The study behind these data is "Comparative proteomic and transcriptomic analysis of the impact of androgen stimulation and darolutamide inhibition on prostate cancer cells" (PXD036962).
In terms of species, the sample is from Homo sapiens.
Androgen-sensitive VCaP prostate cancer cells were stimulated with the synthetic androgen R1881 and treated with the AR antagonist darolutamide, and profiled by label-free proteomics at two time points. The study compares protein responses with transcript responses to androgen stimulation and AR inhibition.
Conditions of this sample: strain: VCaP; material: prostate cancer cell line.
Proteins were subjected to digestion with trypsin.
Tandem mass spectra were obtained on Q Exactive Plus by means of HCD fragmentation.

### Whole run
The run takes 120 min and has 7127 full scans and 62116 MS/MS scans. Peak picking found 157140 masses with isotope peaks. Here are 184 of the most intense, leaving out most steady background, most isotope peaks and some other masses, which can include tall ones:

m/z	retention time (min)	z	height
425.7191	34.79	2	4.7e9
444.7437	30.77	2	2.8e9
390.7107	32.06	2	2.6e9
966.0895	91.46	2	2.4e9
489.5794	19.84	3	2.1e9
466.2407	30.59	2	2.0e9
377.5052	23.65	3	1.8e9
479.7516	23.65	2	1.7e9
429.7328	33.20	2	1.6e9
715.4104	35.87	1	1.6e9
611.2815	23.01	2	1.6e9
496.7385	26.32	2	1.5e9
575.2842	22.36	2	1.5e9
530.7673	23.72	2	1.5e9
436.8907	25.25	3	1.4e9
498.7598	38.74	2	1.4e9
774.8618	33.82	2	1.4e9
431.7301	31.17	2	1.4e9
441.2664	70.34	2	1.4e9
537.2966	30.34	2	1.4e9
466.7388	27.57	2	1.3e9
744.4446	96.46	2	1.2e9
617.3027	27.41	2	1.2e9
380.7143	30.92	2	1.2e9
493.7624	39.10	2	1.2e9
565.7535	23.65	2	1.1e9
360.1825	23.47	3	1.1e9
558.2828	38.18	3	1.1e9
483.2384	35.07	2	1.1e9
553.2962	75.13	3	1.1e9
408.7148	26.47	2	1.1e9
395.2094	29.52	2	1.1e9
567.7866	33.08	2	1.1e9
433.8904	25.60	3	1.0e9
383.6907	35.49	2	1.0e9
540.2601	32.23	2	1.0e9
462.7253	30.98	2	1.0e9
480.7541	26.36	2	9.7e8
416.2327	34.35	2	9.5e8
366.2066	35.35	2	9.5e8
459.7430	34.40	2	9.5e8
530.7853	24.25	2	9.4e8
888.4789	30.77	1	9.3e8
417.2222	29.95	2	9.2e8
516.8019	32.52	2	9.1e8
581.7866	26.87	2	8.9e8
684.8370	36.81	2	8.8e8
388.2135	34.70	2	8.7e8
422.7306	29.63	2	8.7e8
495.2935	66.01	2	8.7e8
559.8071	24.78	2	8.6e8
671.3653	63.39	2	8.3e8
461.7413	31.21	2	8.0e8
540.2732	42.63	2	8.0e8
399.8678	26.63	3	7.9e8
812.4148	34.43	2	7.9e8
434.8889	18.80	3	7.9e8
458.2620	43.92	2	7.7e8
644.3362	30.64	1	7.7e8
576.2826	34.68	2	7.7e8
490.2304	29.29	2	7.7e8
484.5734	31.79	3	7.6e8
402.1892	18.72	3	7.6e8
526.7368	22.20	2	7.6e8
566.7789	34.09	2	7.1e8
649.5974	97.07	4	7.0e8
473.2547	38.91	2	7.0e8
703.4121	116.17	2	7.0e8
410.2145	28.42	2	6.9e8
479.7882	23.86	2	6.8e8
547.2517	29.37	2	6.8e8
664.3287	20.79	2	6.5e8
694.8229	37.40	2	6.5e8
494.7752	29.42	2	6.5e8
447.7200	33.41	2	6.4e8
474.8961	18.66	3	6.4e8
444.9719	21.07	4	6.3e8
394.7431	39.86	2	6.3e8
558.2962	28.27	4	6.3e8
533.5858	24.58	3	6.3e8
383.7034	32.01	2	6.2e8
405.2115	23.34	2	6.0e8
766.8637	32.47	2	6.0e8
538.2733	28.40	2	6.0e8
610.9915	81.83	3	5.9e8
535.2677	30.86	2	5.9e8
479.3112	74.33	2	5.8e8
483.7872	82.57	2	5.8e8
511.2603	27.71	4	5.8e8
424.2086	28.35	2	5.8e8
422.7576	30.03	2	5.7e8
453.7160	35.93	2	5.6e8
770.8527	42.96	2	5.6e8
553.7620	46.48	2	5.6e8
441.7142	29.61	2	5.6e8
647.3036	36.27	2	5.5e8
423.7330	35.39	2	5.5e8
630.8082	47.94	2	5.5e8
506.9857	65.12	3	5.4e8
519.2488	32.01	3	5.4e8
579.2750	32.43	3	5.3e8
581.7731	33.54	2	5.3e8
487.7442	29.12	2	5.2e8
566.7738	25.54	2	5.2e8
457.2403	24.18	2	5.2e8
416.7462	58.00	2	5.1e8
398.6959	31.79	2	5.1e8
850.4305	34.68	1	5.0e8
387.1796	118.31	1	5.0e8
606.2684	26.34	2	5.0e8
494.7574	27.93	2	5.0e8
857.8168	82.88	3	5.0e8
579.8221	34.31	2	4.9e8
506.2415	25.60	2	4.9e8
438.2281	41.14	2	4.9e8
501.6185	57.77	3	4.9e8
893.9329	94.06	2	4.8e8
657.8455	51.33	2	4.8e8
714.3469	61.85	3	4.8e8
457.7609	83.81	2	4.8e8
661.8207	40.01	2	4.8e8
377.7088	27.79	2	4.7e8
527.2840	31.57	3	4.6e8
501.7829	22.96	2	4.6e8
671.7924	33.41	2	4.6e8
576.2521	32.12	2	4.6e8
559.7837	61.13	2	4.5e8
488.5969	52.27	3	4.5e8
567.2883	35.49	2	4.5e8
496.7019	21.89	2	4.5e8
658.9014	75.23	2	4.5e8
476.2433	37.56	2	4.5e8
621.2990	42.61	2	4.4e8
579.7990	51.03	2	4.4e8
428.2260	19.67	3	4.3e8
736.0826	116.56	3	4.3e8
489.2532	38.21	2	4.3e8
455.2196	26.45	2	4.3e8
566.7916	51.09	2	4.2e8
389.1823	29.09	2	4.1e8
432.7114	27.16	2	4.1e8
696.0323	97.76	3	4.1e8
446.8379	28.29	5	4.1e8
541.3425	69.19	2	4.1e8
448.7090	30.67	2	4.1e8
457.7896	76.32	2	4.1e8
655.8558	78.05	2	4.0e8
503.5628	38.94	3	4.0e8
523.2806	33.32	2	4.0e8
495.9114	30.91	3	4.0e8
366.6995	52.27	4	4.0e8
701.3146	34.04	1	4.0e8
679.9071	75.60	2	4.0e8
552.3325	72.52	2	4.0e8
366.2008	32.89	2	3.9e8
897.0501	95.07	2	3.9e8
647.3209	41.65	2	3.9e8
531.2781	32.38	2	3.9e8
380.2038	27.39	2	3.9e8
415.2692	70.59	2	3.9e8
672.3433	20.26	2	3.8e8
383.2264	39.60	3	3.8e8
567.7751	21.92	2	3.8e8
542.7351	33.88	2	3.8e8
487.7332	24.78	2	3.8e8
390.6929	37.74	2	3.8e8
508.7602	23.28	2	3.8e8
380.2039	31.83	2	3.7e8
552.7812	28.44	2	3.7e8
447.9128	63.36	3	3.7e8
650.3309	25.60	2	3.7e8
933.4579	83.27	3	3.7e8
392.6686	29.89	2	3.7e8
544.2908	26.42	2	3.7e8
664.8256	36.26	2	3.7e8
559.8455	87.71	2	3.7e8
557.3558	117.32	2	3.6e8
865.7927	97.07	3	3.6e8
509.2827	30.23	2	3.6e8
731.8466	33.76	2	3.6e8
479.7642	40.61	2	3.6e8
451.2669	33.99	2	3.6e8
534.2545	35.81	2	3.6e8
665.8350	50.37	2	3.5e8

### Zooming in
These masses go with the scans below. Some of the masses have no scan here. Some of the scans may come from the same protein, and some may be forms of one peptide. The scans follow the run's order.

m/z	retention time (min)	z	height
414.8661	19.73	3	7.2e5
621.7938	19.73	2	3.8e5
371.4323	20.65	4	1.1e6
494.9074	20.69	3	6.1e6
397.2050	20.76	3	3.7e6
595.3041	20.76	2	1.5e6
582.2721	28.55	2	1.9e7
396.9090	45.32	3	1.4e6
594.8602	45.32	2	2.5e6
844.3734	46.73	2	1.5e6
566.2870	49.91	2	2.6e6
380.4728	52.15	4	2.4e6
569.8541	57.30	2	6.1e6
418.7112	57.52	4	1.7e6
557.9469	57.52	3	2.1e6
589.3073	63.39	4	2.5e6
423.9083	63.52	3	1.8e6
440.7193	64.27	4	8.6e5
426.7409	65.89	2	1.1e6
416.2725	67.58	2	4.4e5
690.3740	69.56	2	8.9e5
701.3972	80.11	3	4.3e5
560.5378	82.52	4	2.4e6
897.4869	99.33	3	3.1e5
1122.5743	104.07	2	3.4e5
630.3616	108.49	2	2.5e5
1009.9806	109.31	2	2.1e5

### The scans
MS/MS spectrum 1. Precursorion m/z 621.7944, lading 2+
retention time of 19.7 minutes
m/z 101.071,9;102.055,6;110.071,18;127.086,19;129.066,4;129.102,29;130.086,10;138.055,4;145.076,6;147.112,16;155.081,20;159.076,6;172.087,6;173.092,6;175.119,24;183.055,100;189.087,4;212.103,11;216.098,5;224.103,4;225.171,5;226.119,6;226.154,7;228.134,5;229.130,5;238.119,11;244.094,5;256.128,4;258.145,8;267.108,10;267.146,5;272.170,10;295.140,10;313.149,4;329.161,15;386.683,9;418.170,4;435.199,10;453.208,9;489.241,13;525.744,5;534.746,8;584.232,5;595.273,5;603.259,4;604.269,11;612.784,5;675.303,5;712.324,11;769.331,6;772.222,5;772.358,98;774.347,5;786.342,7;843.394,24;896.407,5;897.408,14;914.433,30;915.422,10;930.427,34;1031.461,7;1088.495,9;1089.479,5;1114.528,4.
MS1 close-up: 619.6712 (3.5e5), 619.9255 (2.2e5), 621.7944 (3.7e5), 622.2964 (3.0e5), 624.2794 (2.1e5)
Match: GPGTSAPGEGQER (fairly confident, 90%)
Assigned peaks: 772.36 = y(7) | 930.43 = y(9) | 175.12 = y(1) | 843.39 = y(8) | 155.08 = b(2) | 127.09 = a(2) | 489.24 = y(4) | 212.10 = b(3) | 238.12 = internal PGT-H2O | 295.14 = b(4)-H2O | 1088.50 = y(11) | 453.21 = b(6)-H2O | 101.07 = Imm-Q | 386.68 = y(7)++ | 102.06 = Imm-E | 226.12 = internal APG | 244.09 = internal GEG | 675.30 = y(6) | 612.78 = p-H2O++ | 313.15 = b(4) | 256.13 = internal PGT

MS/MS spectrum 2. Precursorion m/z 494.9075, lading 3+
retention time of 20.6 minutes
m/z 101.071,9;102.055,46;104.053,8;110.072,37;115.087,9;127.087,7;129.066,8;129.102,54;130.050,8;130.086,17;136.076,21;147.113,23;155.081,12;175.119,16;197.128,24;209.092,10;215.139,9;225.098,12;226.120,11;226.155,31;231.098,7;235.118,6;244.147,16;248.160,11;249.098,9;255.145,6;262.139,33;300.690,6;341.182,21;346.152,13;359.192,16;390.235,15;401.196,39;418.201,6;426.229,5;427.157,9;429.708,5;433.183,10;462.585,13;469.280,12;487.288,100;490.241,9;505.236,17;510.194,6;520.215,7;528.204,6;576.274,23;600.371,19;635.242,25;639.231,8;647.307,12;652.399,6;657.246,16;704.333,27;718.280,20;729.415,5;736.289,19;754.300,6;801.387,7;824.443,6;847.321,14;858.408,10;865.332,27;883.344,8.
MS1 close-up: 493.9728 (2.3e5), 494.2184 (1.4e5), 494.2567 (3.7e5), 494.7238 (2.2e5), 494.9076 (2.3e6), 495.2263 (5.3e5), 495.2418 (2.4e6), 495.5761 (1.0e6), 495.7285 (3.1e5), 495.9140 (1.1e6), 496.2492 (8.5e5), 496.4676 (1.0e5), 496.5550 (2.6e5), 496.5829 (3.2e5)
Match: EPHSSDTELPKDK (confident, 99%)
Assigned peaks: 487.29 = y(4) | 129.10 = y(1)-H2O | 102.06 = a(1) | 110.07 = Imm-H | 262.14 = y(2) | 226.16 = internal PK | 865.33 = b(8)-H2O | 635.24 = b(6)-H2O | 147.11 = y(1) | 341.18 = internal PKD | 736.29 = b(7)-H2O | 600.37 = y(5) | 130.09 = y(1)-NH3 | 244.15 = y(4)++ | 390.24 = y(3) | 346.15 = b(3)-H2O | 225.10 = internal HS | 469.28 = y(4)-H2O | 433.18 = b(4)-H2O | 209.09 = b(2)-H2O | 427.16 = internal HSSD | 883.34 = b(8) | 231.10 = internal TE | 520.22 = b(5)-H2O | 754.30 = b(7) | 300.69 = y(5)++ | 235.12 = internal PH | 729.42 = y(6)

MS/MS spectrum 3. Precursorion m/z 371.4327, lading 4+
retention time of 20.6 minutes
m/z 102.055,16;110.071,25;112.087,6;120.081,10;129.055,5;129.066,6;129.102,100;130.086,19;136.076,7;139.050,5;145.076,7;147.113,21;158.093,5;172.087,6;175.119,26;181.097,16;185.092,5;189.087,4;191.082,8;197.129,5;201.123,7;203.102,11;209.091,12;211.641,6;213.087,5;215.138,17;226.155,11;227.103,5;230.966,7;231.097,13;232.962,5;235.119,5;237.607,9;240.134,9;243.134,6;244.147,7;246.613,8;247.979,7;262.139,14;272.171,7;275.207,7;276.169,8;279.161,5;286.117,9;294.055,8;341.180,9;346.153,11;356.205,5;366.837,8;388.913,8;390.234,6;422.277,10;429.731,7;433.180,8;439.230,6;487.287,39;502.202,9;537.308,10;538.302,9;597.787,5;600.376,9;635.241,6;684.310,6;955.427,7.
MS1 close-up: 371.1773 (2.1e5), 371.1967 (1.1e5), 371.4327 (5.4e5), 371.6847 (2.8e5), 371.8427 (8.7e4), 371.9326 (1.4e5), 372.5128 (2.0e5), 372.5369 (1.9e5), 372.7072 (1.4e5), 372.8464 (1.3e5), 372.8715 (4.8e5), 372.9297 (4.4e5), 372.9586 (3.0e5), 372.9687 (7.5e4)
Same neutral mass as scan 2, in a different charge state and at about the same time. The peaks in common include that scan's y(1), y(2), y(3), y(4), y(4)++ and y(5).
Match: EPHSSDTELPKDK (confident, 99%)
Assigned peaks: 129.10 = y(1)-H2O | 487.29 = y(4) | 110.07 = Imm-H | 147.11 = y(1) | 130.09 = y(1)-NH3 | 102.06 = a(1) | 262.14 = y(2) | 209.09 = b(2)-H2O | 346.15 = b(3)-H2O | 600.38 = y(5) | 341.18 = internal PKD | 433.18 = b(4)-H2O | 244.15 = y(4)++ | 635.24 = b(6)-H2O | 390.23 = y(3) | 227.10 = b(2) | 356.21 = y(6)-H2O++

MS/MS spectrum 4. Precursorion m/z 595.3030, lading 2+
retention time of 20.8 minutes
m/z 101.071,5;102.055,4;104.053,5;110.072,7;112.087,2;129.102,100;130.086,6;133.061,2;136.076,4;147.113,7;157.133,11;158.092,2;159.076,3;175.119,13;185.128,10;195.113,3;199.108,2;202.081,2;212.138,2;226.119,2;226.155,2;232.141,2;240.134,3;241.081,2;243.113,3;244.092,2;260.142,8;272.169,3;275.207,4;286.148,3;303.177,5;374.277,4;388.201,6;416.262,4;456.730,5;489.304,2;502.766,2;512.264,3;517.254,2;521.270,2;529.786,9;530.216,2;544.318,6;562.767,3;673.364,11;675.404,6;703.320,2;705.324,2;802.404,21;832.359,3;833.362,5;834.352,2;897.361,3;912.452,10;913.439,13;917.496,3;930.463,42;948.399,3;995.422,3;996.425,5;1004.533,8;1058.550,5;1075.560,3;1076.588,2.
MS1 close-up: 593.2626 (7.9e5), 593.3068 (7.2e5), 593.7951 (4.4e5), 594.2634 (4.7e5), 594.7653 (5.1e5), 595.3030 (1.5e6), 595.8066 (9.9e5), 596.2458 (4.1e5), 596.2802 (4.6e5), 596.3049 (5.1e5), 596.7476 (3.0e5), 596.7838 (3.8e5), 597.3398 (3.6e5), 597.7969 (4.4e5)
Match: MKQEEQLQR (confident, 99%)
Assigned peaks: 930.46 = y(7) | 802.40 = y(6) | 913.44 = y(7)-NH3 | 175.12 = y(1) | 673.36 = y(5) | 912.45 = y(7)-H2O | 529.79 = y(8)++ | 260.14 = b(2) | 388.20 = b(3) | 544.32 = y(4) | 101.07 = Imm-Q | 1058.55 = y(8) | 104.05 = Imm-M | 303.18 = y(2) | 456.73 = y(7)-H2O++ | 416.26 = y(3) | 102.06 = Imm-E | 286.15 = y(2)-NH3 | 243.11 = b(2)-NH3 | 158.09 = y(1)-NH3 | 521.27 = y(8)-NH3++ | 112.09 = Imm-R-NH3

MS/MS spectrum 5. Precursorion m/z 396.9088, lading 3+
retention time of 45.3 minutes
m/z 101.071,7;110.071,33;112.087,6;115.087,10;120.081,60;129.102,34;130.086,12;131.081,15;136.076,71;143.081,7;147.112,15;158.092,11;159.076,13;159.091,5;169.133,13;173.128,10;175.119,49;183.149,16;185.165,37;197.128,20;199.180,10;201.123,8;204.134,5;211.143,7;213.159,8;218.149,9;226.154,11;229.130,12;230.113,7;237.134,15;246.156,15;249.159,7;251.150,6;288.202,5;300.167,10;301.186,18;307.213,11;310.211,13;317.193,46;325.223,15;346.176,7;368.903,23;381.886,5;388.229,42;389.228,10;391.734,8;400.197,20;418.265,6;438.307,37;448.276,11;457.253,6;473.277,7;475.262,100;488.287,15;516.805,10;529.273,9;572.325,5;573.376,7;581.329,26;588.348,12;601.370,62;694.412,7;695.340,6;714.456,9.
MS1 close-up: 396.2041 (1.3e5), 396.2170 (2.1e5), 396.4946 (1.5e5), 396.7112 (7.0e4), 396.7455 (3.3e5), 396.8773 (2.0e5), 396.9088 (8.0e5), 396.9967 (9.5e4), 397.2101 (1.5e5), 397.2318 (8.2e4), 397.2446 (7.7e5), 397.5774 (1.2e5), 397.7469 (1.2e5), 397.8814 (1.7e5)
Match: KPVIYLSAAAR (confident, 99%)
Assigned peaks: 475.26 = y(5) | 136.08 = Imm-Y | 601.37 = b(5) | 175.12 = y(1) | 317.19 = y(3) | 388.23 = y(4) | 185.17 = internal VI-CO | 438.31 = b(4) | 197.13 = internal PV | 301.19 = b(5)++ | 131.08 = internal SA-CO | 325.22 = b(3) | 246.16 = y(2) | 169.13 = internal PV-CO | 310.21 = internal PVI | 159.08 = internal SA | 229.13 = y(2)-NH3 | 588.35 = y(6) | 307.21 = b(3)-H2O | 226.15 = b(2) | 158.09 = y(1)-NH3 | 115.09 = internal AA-CO | 173.13 = internal LS-CO | 300.17 = y(3)-NH3 | 714.46 = b(6) | 213.16 = internal VI | 201.12 = internal LS | 573.38 = a(5) | 211.14 = b(4)-NH3++ | 230.11 = internal SAA | 143.08 = internal AA | 473.28 = y(9)-H2O++ | 457.25 = y(5)-H2O | 112.09 = Imm-R-NH3

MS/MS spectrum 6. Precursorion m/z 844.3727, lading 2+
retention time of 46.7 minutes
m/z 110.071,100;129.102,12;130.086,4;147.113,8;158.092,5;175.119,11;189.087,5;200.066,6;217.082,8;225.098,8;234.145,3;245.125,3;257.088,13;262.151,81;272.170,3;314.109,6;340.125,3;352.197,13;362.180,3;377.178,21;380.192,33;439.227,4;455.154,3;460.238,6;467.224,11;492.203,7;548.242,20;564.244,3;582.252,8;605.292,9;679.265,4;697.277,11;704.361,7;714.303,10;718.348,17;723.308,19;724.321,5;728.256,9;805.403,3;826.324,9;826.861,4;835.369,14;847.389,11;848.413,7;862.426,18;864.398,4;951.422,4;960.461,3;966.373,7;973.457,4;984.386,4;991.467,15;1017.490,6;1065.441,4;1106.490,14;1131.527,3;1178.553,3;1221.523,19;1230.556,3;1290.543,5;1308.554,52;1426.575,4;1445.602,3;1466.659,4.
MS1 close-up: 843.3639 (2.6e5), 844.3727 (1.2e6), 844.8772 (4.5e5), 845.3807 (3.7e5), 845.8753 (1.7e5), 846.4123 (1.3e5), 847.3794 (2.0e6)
Match: (+27.99)-TLHSDDEGTVLDDSR (fairly confident, 85%)
Assigned peaks: 110.07 = Imm-H | 262.15 = y(2) | 1308.55 = y(12) | 380.19 = b(3) | 377.18 = y(3) | 723.31 = y(13)++ | 1221.52 = y(11) | 862.43 = y(8) | 991.47 = y(9) | 1106.49 = y(10) | 835.37 = p-H2O++ | 352.20 = a(3) | 467.22 = b(4) | 697.28 = b(6) | 175.12 = y(1) | 714.30 = y(13)-H2O++ | 826.32 = b(7) | 605.29 = y(5) | 225.10 = internal HS | 582.25 = b(5) | 966.37 = b(9)-H2O | 704.36 = y(6) | 492.20 = y(4) | 1290.54 = y(12)-H2O | 158.09 = y(1)-NH3 | 679.27 = b(6)-H2O | 439.23 = a(4) | 1065.44 = b(10)-H2O | 984.39 = b(9) | 973.46 = y(9)-H2O | 1445.60 = y(13) | 245.13 = y(2)-NH3 | 805.40 = y(7) | 340.13 = internal HSD | 564.24 = b(5)-H2O | 455.15 = internal HSDD | 362.18 = b(3)-H2O

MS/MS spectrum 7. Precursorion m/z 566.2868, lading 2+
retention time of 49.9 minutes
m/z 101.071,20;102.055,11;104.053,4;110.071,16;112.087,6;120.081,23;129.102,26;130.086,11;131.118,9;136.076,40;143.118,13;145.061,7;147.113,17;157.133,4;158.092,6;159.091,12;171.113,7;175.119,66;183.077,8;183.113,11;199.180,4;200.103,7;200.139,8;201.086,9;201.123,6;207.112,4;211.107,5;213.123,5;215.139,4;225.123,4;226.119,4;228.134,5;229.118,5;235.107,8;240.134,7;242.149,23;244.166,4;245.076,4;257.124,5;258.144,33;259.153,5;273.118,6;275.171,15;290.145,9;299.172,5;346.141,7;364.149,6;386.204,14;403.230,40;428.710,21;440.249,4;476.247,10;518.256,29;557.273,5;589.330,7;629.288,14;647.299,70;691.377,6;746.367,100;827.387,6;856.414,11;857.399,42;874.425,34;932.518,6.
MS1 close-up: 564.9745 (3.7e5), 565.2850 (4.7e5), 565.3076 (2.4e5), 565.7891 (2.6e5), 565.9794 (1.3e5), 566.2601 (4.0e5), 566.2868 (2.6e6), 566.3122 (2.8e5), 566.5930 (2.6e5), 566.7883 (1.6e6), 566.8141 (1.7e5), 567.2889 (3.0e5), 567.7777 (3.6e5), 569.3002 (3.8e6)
Match: SGLQVEDLDR (confident, 99%)
Assigned peaks: 746.37 = y(6) | 647.30 = y(5) | 175.12 = y(1) | 857.40 = y(7)-NH3 | 403.23 = y(3) | 874.43 = y(7) | 258.14 = b(3) | 518.26 = y(4) | 242.15 = internal LQ | 428.71 = y(7)-H2O++ | 101.07 = Imm-Q | 386.20 = b(4) | 629.29 = y(5)-H2O | 143.12 = internal GL-CO | 856.41 = y(7)-H2O | 102.06 = Imm-E | 290.15 = y(2) | 200.14 = internal QV-CO | 240.13 = b(3)-H2O | 145.06 = b(2) | 171.11 = internal GL | 112.09 = Imm-R-NH3 | 158.09 = y(1)-NH3 | 273.12 = y(2)-NH3 | 201.12 = internal VE-CO | 228.13 = internal QV | 299.17 = internal GLQ | 211.11 = internal VE-H2O | 229.12 = internal VE | 245.08 = internal ED

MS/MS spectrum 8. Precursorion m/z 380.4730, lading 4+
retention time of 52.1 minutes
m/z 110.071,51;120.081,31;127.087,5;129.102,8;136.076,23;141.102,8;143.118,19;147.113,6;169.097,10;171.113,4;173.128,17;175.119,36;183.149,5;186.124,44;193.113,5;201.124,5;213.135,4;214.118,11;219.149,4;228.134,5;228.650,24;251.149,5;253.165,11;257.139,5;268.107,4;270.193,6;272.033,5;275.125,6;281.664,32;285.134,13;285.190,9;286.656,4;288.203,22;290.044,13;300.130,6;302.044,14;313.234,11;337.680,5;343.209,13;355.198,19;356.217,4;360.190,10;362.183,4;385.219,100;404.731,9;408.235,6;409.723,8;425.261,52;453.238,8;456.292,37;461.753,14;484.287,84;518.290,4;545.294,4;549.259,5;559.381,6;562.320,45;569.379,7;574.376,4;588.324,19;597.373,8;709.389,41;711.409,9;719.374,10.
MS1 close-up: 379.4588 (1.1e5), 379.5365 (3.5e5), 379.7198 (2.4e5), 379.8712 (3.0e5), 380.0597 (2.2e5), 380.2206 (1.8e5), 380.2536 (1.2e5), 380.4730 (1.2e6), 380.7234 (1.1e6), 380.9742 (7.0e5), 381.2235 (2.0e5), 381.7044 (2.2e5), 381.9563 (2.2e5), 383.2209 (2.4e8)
Match: IRDVINVFHHLR (confident, 99%)
Assigned peaks: 385.22 = b(3) | 484.29 = b(4) | 425.26 = y(3) | 110.07 = Imm-H | 562.32 = y(4) | 186.12 = internal NV-CO | 709.39 = y(5) | 456.29 = a(4) | 175.12 = y(1) | 281.66 = y(4)++ | 120.08 = Imm-F | 288.20 = y(2) | 355.20 = y(5)++ | 461.75 = y(7)++ | 285.13 = internal FH | 253.17 = b(2)-NH3 | 214.12 = internal NV | 404.73 = y(6)++ | 711.41 = b(6) | 453.24 = y(7)-NH3++ | 597.37 = b(5) | 569.38 = a(5) | 408.24 = y(3)-NH3 | 270.19 = b(2) | 275.13 = internal HH | 228.13 = internal IN | 127.09 = b(2)-NH3++ | 251.15 = internal HL | 257.14 = internal FH-CO | 193.11 = b(3)++ | 545.29 = y(4)-NH3 | 213.14 = y(3)++ | 518.29 = y(8)++

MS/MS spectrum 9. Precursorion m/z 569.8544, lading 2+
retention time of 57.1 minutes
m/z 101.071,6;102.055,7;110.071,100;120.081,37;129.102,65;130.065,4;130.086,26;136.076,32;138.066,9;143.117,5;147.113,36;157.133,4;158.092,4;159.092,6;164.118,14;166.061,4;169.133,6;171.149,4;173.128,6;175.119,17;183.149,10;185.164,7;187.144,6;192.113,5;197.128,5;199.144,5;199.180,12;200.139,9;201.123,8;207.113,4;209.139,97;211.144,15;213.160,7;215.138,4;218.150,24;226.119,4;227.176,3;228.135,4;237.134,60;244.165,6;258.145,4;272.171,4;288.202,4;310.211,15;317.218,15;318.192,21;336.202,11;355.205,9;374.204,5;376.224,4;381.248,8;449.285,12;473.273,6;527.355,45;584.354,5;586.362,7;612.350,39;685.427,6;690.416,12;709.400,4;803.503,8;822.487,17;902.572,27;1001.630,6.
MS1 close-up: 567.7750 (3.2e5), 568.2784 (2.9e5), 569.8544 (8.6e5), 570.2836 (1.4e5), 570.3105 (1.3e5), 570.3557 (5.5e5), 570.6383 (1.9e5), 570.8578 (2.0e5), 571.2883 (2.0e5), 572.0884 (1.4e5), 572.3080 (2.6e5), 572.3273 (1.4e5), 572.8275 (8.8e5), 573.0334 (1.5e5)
Match: HVVLYPLVAK (confident, 99%)
Assigned peaks: 110.07 = Imm-H | 209.14 = a(2) | 129.10 = y(1)-H2O | 237.13 = b(2) | 527.36 = y(5) | 612.35 = b(5) | 147.11 = y(1) | 136.08 = Imm-Y | 902.57 = y(8) | 130.09 = y(1)-NH3 | 218.15 = y(2) | 318.19 = b(3)-H2O | 822.49 = b(7) | 310.21 = internal PLV | 211.14 = internal PL | 317.22 = y(3) | 449.29 = b(4) | 690.42 = y(6) | 336.20 = b(3) | 183.15 = internal PL-CO | 200.14 = y(2)-H2O | 355.21 = b(6)++ | 381.25 = internal PLVA | 803.50 = y(7) | 201.12 = y(2)-NH3 | 213.16 = internal VL | 185.16 = internal VL-CO | 473.27 = internal VLYP | 1001.63 = y(9) | 584.35 = a(5) | 199.14 = internal VV | 171.15 = internal VV-CO | 709.40 = b(6) | 376.22 = internal VLY

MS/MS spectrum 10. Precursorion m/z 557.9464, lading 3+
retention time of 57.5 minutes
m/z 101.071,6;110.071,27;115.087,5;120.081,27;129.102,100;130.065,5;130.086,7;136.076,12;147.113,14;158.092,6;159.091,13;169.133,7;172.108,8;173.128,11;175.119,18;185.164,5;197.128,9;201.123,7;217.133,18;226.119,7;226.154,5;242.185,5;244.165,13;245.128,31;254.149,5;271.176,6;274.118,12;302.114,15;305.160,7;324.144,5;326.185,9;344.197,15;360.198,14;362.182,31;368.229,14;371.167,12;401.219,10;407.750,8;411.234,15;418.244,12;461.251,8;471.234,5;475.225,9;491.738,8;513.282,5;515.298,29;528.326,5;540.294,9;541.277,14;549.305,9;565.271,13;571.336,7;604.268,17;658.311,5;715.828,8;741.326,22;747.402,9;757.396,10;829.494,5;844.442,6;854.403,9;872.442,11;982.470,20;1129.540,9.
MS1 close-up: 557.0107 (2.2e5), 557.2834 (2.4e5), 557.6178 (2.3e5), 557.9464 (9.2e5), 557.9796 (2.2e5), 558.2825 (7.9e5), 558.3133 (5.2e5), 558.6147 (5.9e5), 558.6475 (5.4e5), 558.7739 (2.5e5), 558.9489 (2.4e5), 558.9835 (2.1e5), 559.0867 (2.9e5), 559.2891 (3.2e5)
Match: LKDWFGALHEDANR (confident, 99%)
Assigned peaks: 110.07 = Imm-H | 120.08 = Imm-F | 741.33 = y(6) | 982.47 = y(9) | 175.12 = y(1) | 604.27 = y(5) | 360.20 = y(3) | 159.09 = Imm-W | 565.27 = y(10)++ | 371.17 = y(6)++ | 1129.54 = y(10) | 475.23 = y(4) | 854.40 = y(7) | 491.74 = y(9)++ | 715.83 = y(12)++ | 158.09 = y(1)-NH3 | 242.19 = b(2) | 658.31 = y(11)++

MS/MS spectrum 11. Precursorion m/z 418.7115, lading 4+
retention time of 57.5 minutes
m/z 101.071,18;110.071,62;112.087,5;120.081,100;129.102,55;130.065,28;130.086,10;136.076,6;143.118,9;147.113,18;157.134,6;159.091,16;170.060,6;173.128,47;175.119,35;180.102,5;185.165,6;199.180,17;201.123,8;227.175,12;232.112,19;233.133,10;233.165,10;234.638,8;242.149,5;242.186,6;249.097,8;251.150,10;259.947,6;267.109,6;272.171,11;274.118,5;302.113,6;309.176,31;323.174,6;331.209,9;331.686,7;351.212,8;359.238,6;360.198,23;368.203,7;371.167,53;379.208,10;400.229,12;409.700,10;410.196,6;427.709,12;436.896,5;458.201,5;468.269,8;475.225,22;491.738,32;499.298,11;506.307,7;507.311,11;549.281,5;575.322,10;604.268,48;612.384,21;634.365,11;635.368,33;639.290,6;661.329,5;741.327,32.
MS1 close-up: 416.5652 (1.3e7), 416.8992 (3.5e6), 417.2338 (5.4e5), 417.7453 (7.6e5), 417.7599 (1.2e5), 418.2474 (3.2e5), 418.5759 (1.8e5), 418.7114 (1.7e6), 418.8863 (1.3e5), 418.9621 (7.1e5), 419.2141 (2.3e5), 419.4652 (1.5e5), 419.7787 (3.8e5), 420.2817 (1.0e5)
The same neutral mass as scan 10, at another charge and at about the same time. Recurring here: that scan's b(2), y(1), y(3), y(4), y(5), y(6), y(6)++ and y(9)++.
Match: LKDWFGALHEDANR (confident, 99%)
Assigned peaks: 120.08 = Imm-F | 110.07 = Imm-H | 371.17 = y(6)++ | 604.27 = y(5) | 175.12 = y(1) | 741.33 = y(6) | 491.74 = y(9)++ | 360.20 = y(3) | 475.23 = y(4) | 159.09 = Imm-W | 427.71 = y(7)++ | 251.15 = internal LH | 379.21 = internal GALH | 249.10 = internal HE-H2O | 267.11 = internal HE | 242.19 = b(2) | 302.11 = internal DW | 242.15 = internal GAL | 458.20 = y(4)-NH3 | 274.12 = internal DW-CO | 112.09 = Imm-R-NH3

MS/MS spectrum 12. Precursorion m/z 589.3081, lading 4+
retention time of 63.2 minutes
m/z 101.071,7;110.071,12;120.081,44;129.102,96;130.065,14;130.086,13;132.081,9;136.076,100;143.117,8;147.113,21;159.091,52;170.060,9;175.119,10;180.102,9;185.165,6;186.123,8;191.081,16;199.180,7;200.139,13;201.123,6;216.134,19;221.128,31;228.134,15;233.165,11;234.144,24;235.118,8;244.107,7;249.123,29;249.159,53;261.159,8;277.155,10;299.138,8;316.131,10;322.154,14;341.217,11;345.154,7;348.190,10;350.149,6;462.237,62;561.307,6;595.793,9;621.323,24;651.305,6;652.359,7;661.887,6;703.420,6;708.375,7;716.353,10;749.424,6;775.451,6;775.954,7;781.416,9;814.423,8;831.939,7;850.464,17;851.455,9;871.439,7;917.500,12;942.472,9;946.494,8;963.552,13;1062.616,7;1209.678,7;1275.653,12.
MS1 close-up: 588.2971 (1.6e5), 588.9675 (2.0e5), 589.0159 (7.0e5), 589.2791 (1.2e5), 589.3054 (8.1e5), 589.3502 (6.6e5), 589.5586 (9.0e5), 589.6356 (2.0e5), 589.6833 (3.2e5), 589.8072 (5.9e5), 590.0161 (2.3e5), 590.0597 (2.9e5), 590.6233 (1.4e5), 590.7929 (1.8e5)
Match: IYWGTATTGKPHVAYFVPMSK (confident, 99%)
Assigned peaks: 136.08 = Imm-Y | 129.10 = y(1)-H2O | 462.24 = y(4) | 249.16 = a(2) | 159.09 = Imm-W | 120.08 = Imm-F | 234.14 = y(2) | 147.11 = y(1) | 216.13 = y(2)-H2O | 322.15 = internal YW-CO | 130.09 = y(1)-NH3 | 110.07 = Imm-H | 1275.65 = y(11) | 277.16 = b(2) | 316.13 = internal PMS | 942.47 = y(8) | 781.42 = y(14)++ | 186.12 = internal GK | 946.49 = y(18)++ | 235.12 = internal PH | 244.11 = internal WG | 708.38 = y(6) | 831.94 = y(15)++ | 871.44 = y(7) | 345.15 = internal WGT | 350.15 = internal YW | 561.31 = y(5)

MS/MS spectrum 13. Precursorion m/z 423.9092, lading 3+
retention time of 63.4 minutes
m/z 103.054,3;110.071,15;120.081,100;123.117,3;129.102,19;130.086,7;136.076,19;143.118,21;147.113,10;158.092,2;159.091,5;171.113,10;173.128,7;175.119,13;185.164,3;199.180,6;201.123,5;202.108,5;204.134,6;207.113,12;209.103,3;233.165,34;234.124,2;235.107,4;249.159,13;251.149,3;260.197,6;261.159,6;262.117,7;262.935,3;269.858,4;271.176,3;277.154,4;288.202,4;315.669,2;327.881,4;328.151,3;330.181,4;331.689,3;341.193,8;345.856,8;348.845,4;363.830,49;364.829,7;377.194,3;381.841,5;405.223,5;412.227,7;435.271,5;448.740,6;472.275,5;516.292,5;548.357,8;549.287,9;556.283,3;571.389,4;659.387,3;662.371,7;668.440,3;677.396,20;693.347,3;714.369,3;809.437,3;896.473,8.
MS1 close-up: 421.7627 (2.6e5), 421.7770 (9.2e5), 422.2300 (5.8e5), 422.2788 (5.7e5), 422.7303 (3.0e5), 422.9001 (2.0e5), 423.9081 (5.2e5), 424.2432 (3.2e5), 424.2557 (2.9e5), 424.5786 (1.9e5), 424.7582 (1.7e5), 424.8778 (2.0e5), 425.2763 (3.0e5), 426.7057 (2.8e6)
Match: FILSFLHAHGK (confident, 99%)
Assigned peaks: 120.08 = Imm-F | 233.17 = a(2) | 129.10 = y(1)-H2O | 110.07 = Imm-H | 207.11 = internal SF-CO | 147.11 = y(1) | 549.29 = y(5) | 896.47 = y(8) | 341.19 = y(3) | 662.37 = y(6) | 173.13 = internal LS-CO | 412.23 = y(4) | 130.09 = y(1)-NH3 | 204.13 = y(2) | 261.16 = b(2) | 448.74 = y(8)++ | 405.22 = y(7)++ | 201.12 = internal LS | 235.11 = internal SF | 809.44 = y(7) | 209.10 = internal HA | 251.15 = internal LH | 331.69 = y(6)++

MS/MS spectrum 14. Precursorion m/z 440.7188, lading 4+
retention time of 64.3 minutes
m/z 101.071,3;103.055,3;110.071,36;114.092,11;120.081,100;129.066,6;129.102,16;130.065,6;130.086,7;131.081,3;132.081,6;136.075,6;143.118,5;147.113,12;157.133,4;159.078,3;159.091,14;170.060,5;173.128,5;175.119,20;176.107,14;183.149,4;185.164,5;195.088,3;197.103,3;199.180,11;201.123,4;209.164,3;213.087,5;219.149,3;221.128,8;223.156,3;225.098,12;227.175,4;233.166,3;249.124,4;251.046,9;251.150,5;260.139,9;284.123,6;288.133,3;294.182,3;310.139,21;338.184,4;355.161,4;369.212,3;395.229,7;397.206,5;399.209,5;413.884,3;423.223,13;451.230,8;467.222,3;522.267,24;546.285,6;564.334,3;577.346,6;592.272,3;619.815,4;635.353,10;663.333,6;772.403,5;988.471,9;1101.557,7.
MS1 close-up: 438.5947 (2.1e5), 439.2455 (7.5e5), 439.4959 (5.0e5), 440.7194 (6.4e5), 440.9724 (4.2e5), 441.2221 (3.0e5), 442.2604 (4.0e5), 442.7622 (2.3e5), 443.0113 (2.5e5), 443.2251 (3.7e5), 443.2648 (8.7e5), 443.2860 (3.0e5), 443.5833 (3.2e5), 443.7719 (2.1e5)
Match: FTWSHLSEHLAFER (confident, 99%)
Assigned peaks: 120.08 = Imm-F | 110.07 = Imm-H | 522.27 = y(4) | 175.12 = y(1) | 159.09 = Imm-W | 225.10 = internal SH | 635.35 = y(5) | 260.14 = internal TW-CO | 221.13 = a(2) | 451.23 = y(3) | 1101.56 = y(9) | 663.33 = y(11)++ | 251.15 = internal HL | 173.13 = internal LS-CO | 772.40 = y(6) | 338.18 = internal SHL | 201.12 = internal LS | 249.12 = b(2) | 619.82 = y(10)++ | 288.13 = internal TW | 197.10 = internal SH-CO | 223.16 = internal HL-CO | 467.22 = internal HLSE

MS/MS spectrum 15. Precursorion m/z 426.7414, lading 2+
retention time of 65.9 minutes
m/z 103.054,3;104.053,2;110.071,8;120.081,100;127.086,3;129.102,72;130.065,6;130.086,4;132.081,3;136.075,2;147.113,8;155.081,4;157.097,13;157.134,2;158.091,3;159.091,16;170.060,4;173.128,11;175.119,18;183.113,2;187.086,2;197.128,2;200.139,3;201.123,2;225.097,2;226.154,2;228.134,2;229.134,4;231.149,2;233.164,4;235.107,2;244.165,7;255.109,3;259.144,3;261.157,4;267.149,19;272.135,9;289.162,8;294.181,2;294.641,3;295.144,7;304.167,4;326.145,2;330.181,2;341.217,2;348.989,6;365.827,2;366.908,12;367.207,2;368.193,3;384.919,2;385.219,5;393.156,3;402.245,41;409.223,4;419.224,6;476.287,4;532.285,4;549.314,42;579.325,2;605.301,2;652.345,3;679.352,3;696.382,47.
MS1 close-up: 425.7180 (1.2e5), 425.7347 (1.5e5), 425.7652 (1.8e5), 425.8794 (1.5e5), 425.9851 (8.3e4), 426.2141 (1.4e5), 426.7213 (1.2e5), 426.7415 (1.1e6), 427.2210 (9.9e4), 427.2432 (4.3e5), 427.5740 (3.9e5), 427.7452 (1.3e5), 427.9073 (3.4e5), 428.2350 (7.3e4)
Match: GVFFLNR (fairly confident, 95%)
Assigned peaks: 120.08 = Imm-F | 129.10 = a(2) | 696.38 = y(5) | 549.31 = y(4) | 402.25 = y(3) | 267.15 = internal FF-CO | 175.12 = y(1) | 157.10 = b(2) | 272.14 = y(2)-NH3 | 289.16 = y(2) | 295.14 = internal FF | 385.22 = y(3)-NH3 | 261.16 = internal FL | 233.16 = internal FL-CO | 304.17 = b(3) | 532.29 = y(4)-NH3 | 158.09 = y(1)-NH3 | 679.35 = y(5)-NH3 | 200.14 = internal LN-CO | 228.13 = internal LN

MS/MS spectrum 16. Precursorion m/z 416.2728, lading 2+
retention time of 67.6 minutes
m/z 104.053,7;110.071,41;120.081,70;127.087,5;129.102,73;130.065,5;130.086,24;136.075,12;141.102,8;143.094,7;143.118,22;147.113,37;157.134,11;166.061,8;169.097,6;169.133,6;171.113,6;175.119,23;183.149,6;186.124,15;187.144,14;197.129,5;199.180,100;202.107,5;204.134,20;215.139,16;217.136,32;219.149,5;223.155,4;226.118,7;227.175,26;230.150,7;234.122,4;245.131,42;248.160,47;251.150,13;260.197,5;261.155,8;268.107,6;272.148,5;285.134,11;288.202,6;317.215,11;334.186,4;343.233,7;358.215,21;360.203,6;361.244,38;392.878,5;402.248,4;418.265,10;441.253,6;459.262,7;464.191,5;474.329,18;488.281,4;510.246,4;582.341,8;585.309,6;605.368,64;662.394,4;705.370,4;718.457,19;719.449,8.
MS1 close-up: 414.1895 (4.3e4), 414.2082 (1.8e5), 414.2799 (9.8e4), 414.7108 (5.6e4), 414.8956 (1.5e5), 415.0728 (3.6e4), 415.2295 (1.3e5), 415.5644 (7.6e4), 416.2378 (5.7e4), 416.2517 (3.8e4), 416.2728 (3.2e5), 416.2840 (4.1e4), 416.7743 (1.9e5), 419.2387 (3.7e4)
Match: LLMILTK (confident, 99%)
Assigned peaks: 199.18 = a(2) | 129.10 = y(1)-H2O | 605.37 = y(5) | 248.16 = y(2) | 361.24 = y(3) | 147.11 = y(1) | 227.18 = b(2) | 130.09 = y(1)-NH3 | 358.22 = b(3) | 718.46 = y(6) | 474.33 = y(4) | 230.15 = y(2)-H2O | 104.05 = Imm-M | 459.26 = internal MILT | 343.23 = y(3)-H2O

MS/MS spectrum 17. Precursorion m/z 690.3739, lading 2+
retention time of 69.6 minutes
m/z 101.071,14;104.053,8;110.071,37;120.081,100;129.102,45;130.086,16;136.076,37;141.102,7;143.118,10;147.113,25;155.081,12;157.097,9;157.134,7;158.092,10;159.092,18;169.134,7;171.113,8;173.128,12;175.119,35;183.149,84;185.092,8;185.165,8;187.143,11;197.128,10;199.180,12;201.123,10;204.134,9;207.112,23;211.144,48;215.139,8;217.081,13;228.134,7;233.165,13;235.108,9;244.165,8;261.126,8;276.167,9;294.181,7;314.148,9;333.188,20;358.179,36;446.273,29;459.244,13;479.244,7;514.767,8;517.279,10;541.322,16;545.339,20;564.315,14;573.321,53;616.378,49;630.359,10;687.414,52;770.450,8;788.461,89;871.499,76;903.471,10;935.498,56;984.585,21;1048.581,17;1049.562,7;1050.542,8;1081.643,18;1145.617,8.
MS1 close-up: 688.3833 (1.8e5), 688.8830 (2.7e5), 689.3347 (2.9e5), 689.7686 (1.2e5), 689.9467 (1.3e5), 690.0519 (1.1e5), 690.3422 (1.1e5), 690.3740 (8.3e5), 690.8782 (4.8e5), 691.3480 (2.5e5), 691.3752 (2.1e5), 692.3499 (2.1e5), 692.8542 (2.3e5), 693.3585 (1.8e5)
Match: FSPLM(+15.99)TAAVLGTR (confident, 99%)
Assigned peaks: 120.08 = Imm-F | 788.46 = y(8) | 183.15 = internal PL-CO | 871.50 = y(9)-CH4SO | 935.50 = y(9) | 573.32 = y(11)++ | 687.41 = y(7) | 616.38 = y(6) | 211.14 = internal PL | 358.18 = internal PLM(+15.99) | 175.12 = y(1) | 446.27 = y(4) | 207.11 = a(2) | 984.59 = y(10)-CH4SO | 333.19 = y(3) | 545.34 = y(5) | 1081.64 = y(11)-CH4SO | 1048.58 = y(10) | 541.32 = y(11)-CH4SO++ | 564.32 = y(11)-H2O++ | 459.24 = y(9)-H2O++ | 143.12 = internal AV-CO | 158.09 = y(1)-NH3 | 314.15 = b(3)-H2O | 235.11 = b(2) | 276.17 = y(2) | 157.10 = internal SP-CO | 770.45 = y(8)-H2O | 185.09 = internal SP | 261.13 = internal LM(+15.99) | 104.05 = Imm-M | 171.11 = internal AV

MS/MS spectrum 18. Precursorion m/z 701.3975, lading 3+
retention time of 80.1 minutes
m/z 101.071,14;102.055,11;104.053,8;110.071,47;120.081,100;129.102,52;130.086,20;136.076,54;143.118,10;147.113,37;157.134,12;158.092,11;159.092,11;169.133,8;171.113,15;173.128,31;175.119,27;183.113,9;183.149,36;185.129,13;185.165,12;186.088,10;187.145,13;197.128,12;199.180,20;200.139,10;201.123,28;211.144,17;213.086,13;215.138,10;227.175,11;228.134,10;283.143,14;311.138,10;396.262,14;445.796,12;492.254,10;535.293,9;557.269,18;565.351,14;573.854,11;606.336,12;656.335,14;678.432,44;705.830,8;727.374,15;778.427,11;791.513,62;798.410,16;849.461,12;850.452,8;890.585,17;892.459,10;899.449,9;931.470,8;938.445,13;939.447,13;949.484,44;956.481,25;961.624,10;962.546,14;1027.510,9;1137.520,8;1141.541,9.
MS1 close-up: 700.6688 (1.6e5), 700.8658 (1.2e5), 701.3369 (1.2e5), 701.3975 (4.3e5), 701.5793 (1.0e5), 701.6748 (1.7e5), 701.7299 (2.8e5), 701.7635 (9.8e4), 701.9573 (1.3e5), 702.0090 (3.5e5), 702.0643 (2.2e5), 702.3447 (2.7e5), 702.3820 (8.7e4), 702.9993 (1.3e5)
Match: (+27.99)-GRLPLLLVANAGTAAVGHTDK (tentative, 50%)
Assigned peaks: 791.51 = b(7) | 129.10 = y(1)-H2O | 110.07 = Imm-H | 678.43 = b(6) | 147.11 = y(1) | 956.48 = y(10) | 130.09 = y(1)-NH3 | 557.27 = y(5) | 890.59 = b(8) | 798.41 = y(8) | 727.37 = y(7) | 565.35 = b(5) | 396.26 = b(7)++ | 656.34 = y(6) | 939.45 = y(10)-NH3 | 445.80 = b(8)++ | 573.85 = b(11)++ | 961.62 = b(9) | 228.13 = internal AVG | 899.45 = y(9) | 1027.51 = y(11)

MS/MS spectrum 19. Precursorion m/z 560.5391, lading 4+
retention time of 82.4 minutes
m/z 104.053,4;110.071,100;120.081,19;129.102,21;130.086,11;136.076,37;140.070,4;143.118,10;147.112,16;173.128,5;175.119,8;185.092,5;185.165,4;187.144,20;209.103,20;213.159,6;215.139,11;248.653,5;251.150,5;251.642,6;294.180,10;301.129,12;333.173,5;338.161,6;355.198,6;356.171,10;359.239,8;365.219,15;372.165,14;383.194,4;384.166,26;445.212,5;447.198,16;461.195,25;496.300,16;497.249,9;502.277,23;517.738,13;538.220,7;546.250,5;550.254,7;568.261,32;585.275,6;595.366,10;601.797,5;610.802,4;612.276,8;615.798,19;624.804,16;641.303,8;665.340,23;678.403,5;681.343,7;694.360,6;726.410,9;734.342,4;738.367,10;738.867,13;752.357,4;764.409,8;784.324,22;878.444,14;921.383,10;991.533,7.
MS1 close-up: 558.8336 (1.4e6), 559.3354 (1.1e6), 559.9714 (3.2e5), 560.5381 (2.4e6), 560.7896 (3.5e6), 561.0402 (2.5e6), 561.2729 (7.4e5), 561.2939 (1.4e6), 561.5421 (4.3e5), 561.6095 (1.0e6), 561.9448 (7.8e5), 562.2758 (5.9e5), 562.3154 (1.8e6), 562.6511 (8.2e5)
Match: (+27.99)-FAHIDGDHLTLLNVYHAFK (leaning, 75%)
Assigned peaks: 110.07 = Imm-H | 136.08 = Imm-Y | 568.26 = b(10)++ | 384.17 = b(3) | 461.20 = b(8)++ | 665.34 = y(5) | 502.28 = y(4) | 784.32 = b(7) | 129.10 = y(1)-H2O | 209.10 = internal AH | 187.14 = internal LT-CO | 615.80 = b(11)-H2O++ | 120.08 = Imm-F | 624.80 = b(11)++ | 147.11 = y(1) | 365.22 = y(3) | 372.17 = internal YHA | 878.44 = y(7) | 738.87 = b(13)++ isotope | 517.74 = b(9)++ | 301.13 = internal YH | 215.14 = internal LT | 130.09 = y(1)-NH3 | 356.17 = a(3) | 921.38 = b(8) | 294.18 = y(2) | 738.37 = b(13)++ | 497.25 = b(4) | 764.41 = y(6) | 612.28 = b(5) | 681.34 = b(12)++ | 991.53 = y(8) | 251.64 = y(4)++ | 333.17 = y(5)++ | 251.15 = internal HI

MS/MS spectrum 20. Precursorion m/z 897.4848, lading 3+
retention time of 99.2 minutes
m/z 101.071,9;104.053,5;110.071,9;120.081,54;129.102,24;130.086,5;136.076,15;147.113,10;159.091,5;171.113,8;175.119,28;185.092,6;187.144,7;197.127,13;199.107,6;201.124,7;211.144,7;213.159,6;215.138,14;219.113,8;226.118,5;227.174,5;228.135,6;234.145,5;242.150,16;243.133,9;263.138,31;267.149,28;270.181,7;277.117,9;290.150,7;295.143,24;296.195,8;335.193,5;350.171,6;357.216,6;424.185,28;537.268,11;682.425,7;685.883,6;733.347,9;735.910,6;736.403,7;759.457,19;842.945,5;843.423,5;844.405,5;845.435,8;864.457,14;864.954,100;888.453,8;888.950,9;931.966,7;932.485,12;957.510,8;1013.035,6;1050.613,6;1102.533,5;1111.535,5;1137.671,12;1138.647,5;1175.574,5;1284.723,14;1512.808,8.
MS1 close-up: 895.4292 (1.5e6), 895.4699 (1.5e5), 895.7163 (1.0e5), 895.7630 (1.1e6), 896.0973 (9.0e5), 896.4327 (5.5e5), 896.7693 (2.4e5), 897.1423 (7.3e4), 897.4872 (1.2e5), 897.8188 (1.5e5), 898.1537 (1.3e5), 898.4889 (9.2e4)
Match: FFELIQGTEIDIFSYKPTLLTSK (confident, 99%)
Assigned peaks: 120.08 = Imm-F | 424.19 = b(3) | 267.15 = a(2) | 129.10 = y(1)-H2O | 295.14 = b(2) | 759.46 = y(7) | 136.08 = Imm-Y | 1284.72 = y(11) | 1137.67 = y(10) | 537.27 = b(4) | 147.11 = y(1) | 101.07 = Imm-Q | 1512.81 = y(13) | 1050.61 = y(9) | 234.15 = y(2) | 335.19 = y(3) | 130.09 = y(1)-NH3

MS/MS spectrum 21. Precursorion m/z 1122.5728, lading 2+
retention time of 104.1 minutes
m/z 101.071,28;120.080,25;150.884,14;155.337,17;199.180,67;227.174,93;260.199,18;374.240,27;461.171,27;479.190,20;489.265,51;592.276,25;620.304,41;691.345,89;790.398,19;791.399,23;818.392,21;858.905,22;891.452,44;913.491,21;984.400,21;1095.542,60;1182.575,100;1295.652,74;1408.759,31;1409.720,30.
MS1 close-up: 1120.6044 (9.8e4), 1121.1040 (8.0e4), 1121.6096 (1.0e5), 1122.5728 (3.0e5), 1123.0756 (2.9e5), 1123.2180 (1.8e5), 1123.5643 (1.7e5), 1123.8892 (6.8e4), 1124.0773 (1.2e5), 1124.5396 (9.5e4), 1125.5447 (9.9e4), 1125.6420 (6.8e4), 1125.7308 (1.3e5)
Match: LLMSGGGGYLLSGFTVAMDNLK (confident, 99%)
Assigned peaks: 1182.58 = y(11) | 227.17 = b(2) | 691.35 = y(6) | 1295.65 = y(12) | 199.18 = a(2) | 1095.54 = y(10) | 489.27 = y(4) | 891.45 = y(8) | 620.30 = y(5) | 1408.76 = y(13) | 374.24 = y(3) | 120.08 = Imm-F | 818.39 = b(9)-H2O | 790.40 = y(7) | 260.20 = y(2)

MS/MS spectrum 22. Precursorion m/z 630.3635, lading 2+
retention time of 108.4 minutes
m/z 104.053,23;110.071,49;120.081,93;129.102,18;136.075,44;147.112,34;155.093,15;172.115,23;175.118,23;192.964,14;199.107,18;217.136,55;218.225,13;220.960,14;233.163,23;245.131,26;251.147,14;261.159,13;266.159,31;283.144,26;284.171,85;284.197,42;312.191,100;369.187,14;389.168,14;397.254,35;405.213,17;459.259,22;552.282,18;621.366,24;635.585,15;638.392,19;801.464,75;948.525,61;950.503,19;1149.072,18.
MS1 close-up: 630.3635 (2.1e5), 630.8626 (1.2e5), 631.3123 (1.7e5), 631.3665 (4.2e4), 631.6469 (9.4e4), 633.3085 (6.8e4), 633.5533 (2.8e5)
Match: (+27.99)-LGLFYQLLHK (fairly confident, 90%)
Assigned peaks: 312.19 = b(3) | 120.08 = Imm-F | 284.17 = y(2) | 801.46 = y(6) | 948.53 = y(7) | 110.07 = Imm-H | 136.08 = Imm-Y | 284.20 = a(3) | 397.25 = y(3) | 147.11 = y(1) | 266.16 = y(2)-H2O | 233.16 = internal LF-CO | 459.26 = b(4) | 638.39 = y(5) | 552.28 = internal LFYQ | 129.10 = y(1)-H2O | 199.11 = b(2) | 405.21 = internal YQL | 261.16 = internal LF

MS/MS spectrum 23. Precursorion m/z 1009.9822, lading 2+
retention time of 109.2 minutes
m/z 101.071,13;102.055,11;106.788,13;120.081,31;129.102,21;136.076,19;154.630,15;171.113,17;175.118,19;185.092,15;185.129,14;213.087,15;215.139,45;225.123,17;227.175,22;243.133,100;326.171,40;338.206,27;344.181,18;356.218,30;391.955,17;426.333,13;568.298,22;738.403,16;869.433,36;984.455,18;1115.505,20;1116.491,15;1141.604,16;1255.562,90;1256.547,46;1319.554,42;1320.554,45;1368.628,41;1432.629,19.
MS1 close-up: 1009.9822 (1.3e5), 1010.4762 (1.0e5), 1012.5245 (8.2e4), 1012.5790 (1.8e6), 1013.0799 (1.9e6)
Match: ELLETLGM(+15.99)MDMLFATMR via the M+1 peak (fairly confident, 95%)
Assigned peaks: 243.13 = b(2) | 1255.56 = y(11)-CH4SO | 1320.55 = y(11) isotope | 215.14 = a(2) | 1319.55 = y(11) | 326.17 = internal LET-H2O | 869.43 = y(7) | 120.08 = Imm-F | 356.22 = b(3) | 338.21 = b(3)-H2O | 568.30 = b(5)-H2O | 227.18 = internal LL | 1115.51 = y(9) | 1432.63 = y(12) | 175.12 = y(1) | 984.46 = y(8) | 344.18 = internal LET | 171.11 = internal LG | 225.12 = b(2)-H2O | 738.40 = y(6) | 102.06 = a(1)

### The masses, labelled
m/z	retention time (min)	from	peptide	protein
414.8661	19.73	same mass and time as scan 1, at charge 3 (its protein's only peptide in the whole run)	GPGTSAPGEGQER	PINK1 (rests on one peptide)
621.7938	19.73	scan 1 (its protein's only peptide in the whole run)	GPGTSAPGEGQER	PINK1 (rests on one peptide)
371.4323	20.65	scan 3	EPHSSDTELPKDK	HSPA13
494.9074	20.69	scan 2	EPHSSDTELPKDK	HSPA13
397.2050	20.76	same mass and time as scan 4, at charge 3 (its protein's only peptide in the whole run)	MKQEEQLQR	B3GAT3 (rests on one peptide)
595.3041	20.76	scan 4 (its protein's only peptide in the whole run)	MKQEEQLQR	B3GAT3 (rests on one peptide)
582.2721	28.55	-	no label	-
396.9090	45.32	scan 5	KPVIYLSAAAR	PDXDC1 (or a close relative)
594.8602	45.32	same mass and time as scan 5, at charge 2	KPVIYLSAAAR	PDXDC1 (or a close relative)
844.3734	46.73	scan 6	(+27.99)-TLHSDDEGTVLDDSR	AIP
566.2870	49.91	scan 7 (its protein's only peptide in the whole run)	SGLQVEDLDR	FPGS (rests on one peptide)
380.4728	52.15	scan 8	IRDVINVFHHLR	CCNL1
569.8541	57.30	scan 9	HVVLYPLVAK	AIP
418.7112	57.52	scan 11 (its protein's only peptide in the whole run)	LKDWFGALHEDANR	SPOCK1 (rests on one peptide)
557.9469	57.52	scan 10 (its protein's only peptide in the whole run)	LKDWFGALHEDANR	SPOCK1 (rests on one peptide)
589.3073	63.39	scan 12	IYWGTATTGKPHVAYFVPMSK	YARS1
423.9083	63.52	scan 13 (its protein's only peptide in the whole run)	FILSFLHAHGK	SMG6 (rests on one peptide)
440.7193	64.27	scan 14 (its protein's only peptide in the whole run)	FTWSHLSEHLAFER	ABT1 (rests on one peptide)
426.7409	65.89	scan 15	GVFFLNR	CMTR1 (or a close relative)
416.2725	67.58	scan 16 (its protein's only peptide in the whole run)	LLMILTK	DEPDC5 (rests on one peptide)
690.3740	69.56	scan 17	FSPLM(+15.99)TAAVLGTR	PDXDC1
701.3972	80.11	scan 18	(+27.99)-GRLPLLLVANAGTAAVGHTDK (only a guess)	PDXDC1 (or a close relative), if the peptide is right
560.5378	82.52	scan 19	(+27.99)-FAHIDGDHLTLLNVYHAFK (uncertain)	DHX15, if the peptide is right
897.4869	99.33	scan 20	FFELIQGTEIDIFSYKPTLLTSK	CMTR1
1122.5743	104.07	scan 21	LLMSGGGGYLLSGFTVAMDNLK	TRMT6
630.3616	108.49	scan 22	(+27.99)-LGLFYQLLHK	ILVBL
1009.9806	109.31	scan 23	ELLETLGM(+15.99)MDMLFATMR via the M+1 peak	UTP15

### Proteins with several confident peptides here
- Scans 5 and 17: 2 peptides of Pyridoxal-dependent decarboxylase domain-containing protein 1 (PDXDC1, Q6P996). These scans cover residues 173-183 and 459-471 of its 788 residues. 1 of the peptides could also come from a close relative. Scan 18 may belong here too.
- Scans 6 and 9: 2 peptides of AH receptor-interacting protein (AIP, O00170). These scans cover residues 40-54 and 94-103 of its 330 residues.
- Scans 15 and 20: 2 peptides of Cap-specific mRNA (nucleoside-2'-O-)-methyltransferase 1 (CMTR1, Q8N1G2). These scans cover residues 229-235 and 558-580 of its 835 residues. 1 of the peptides could also come from a close relative.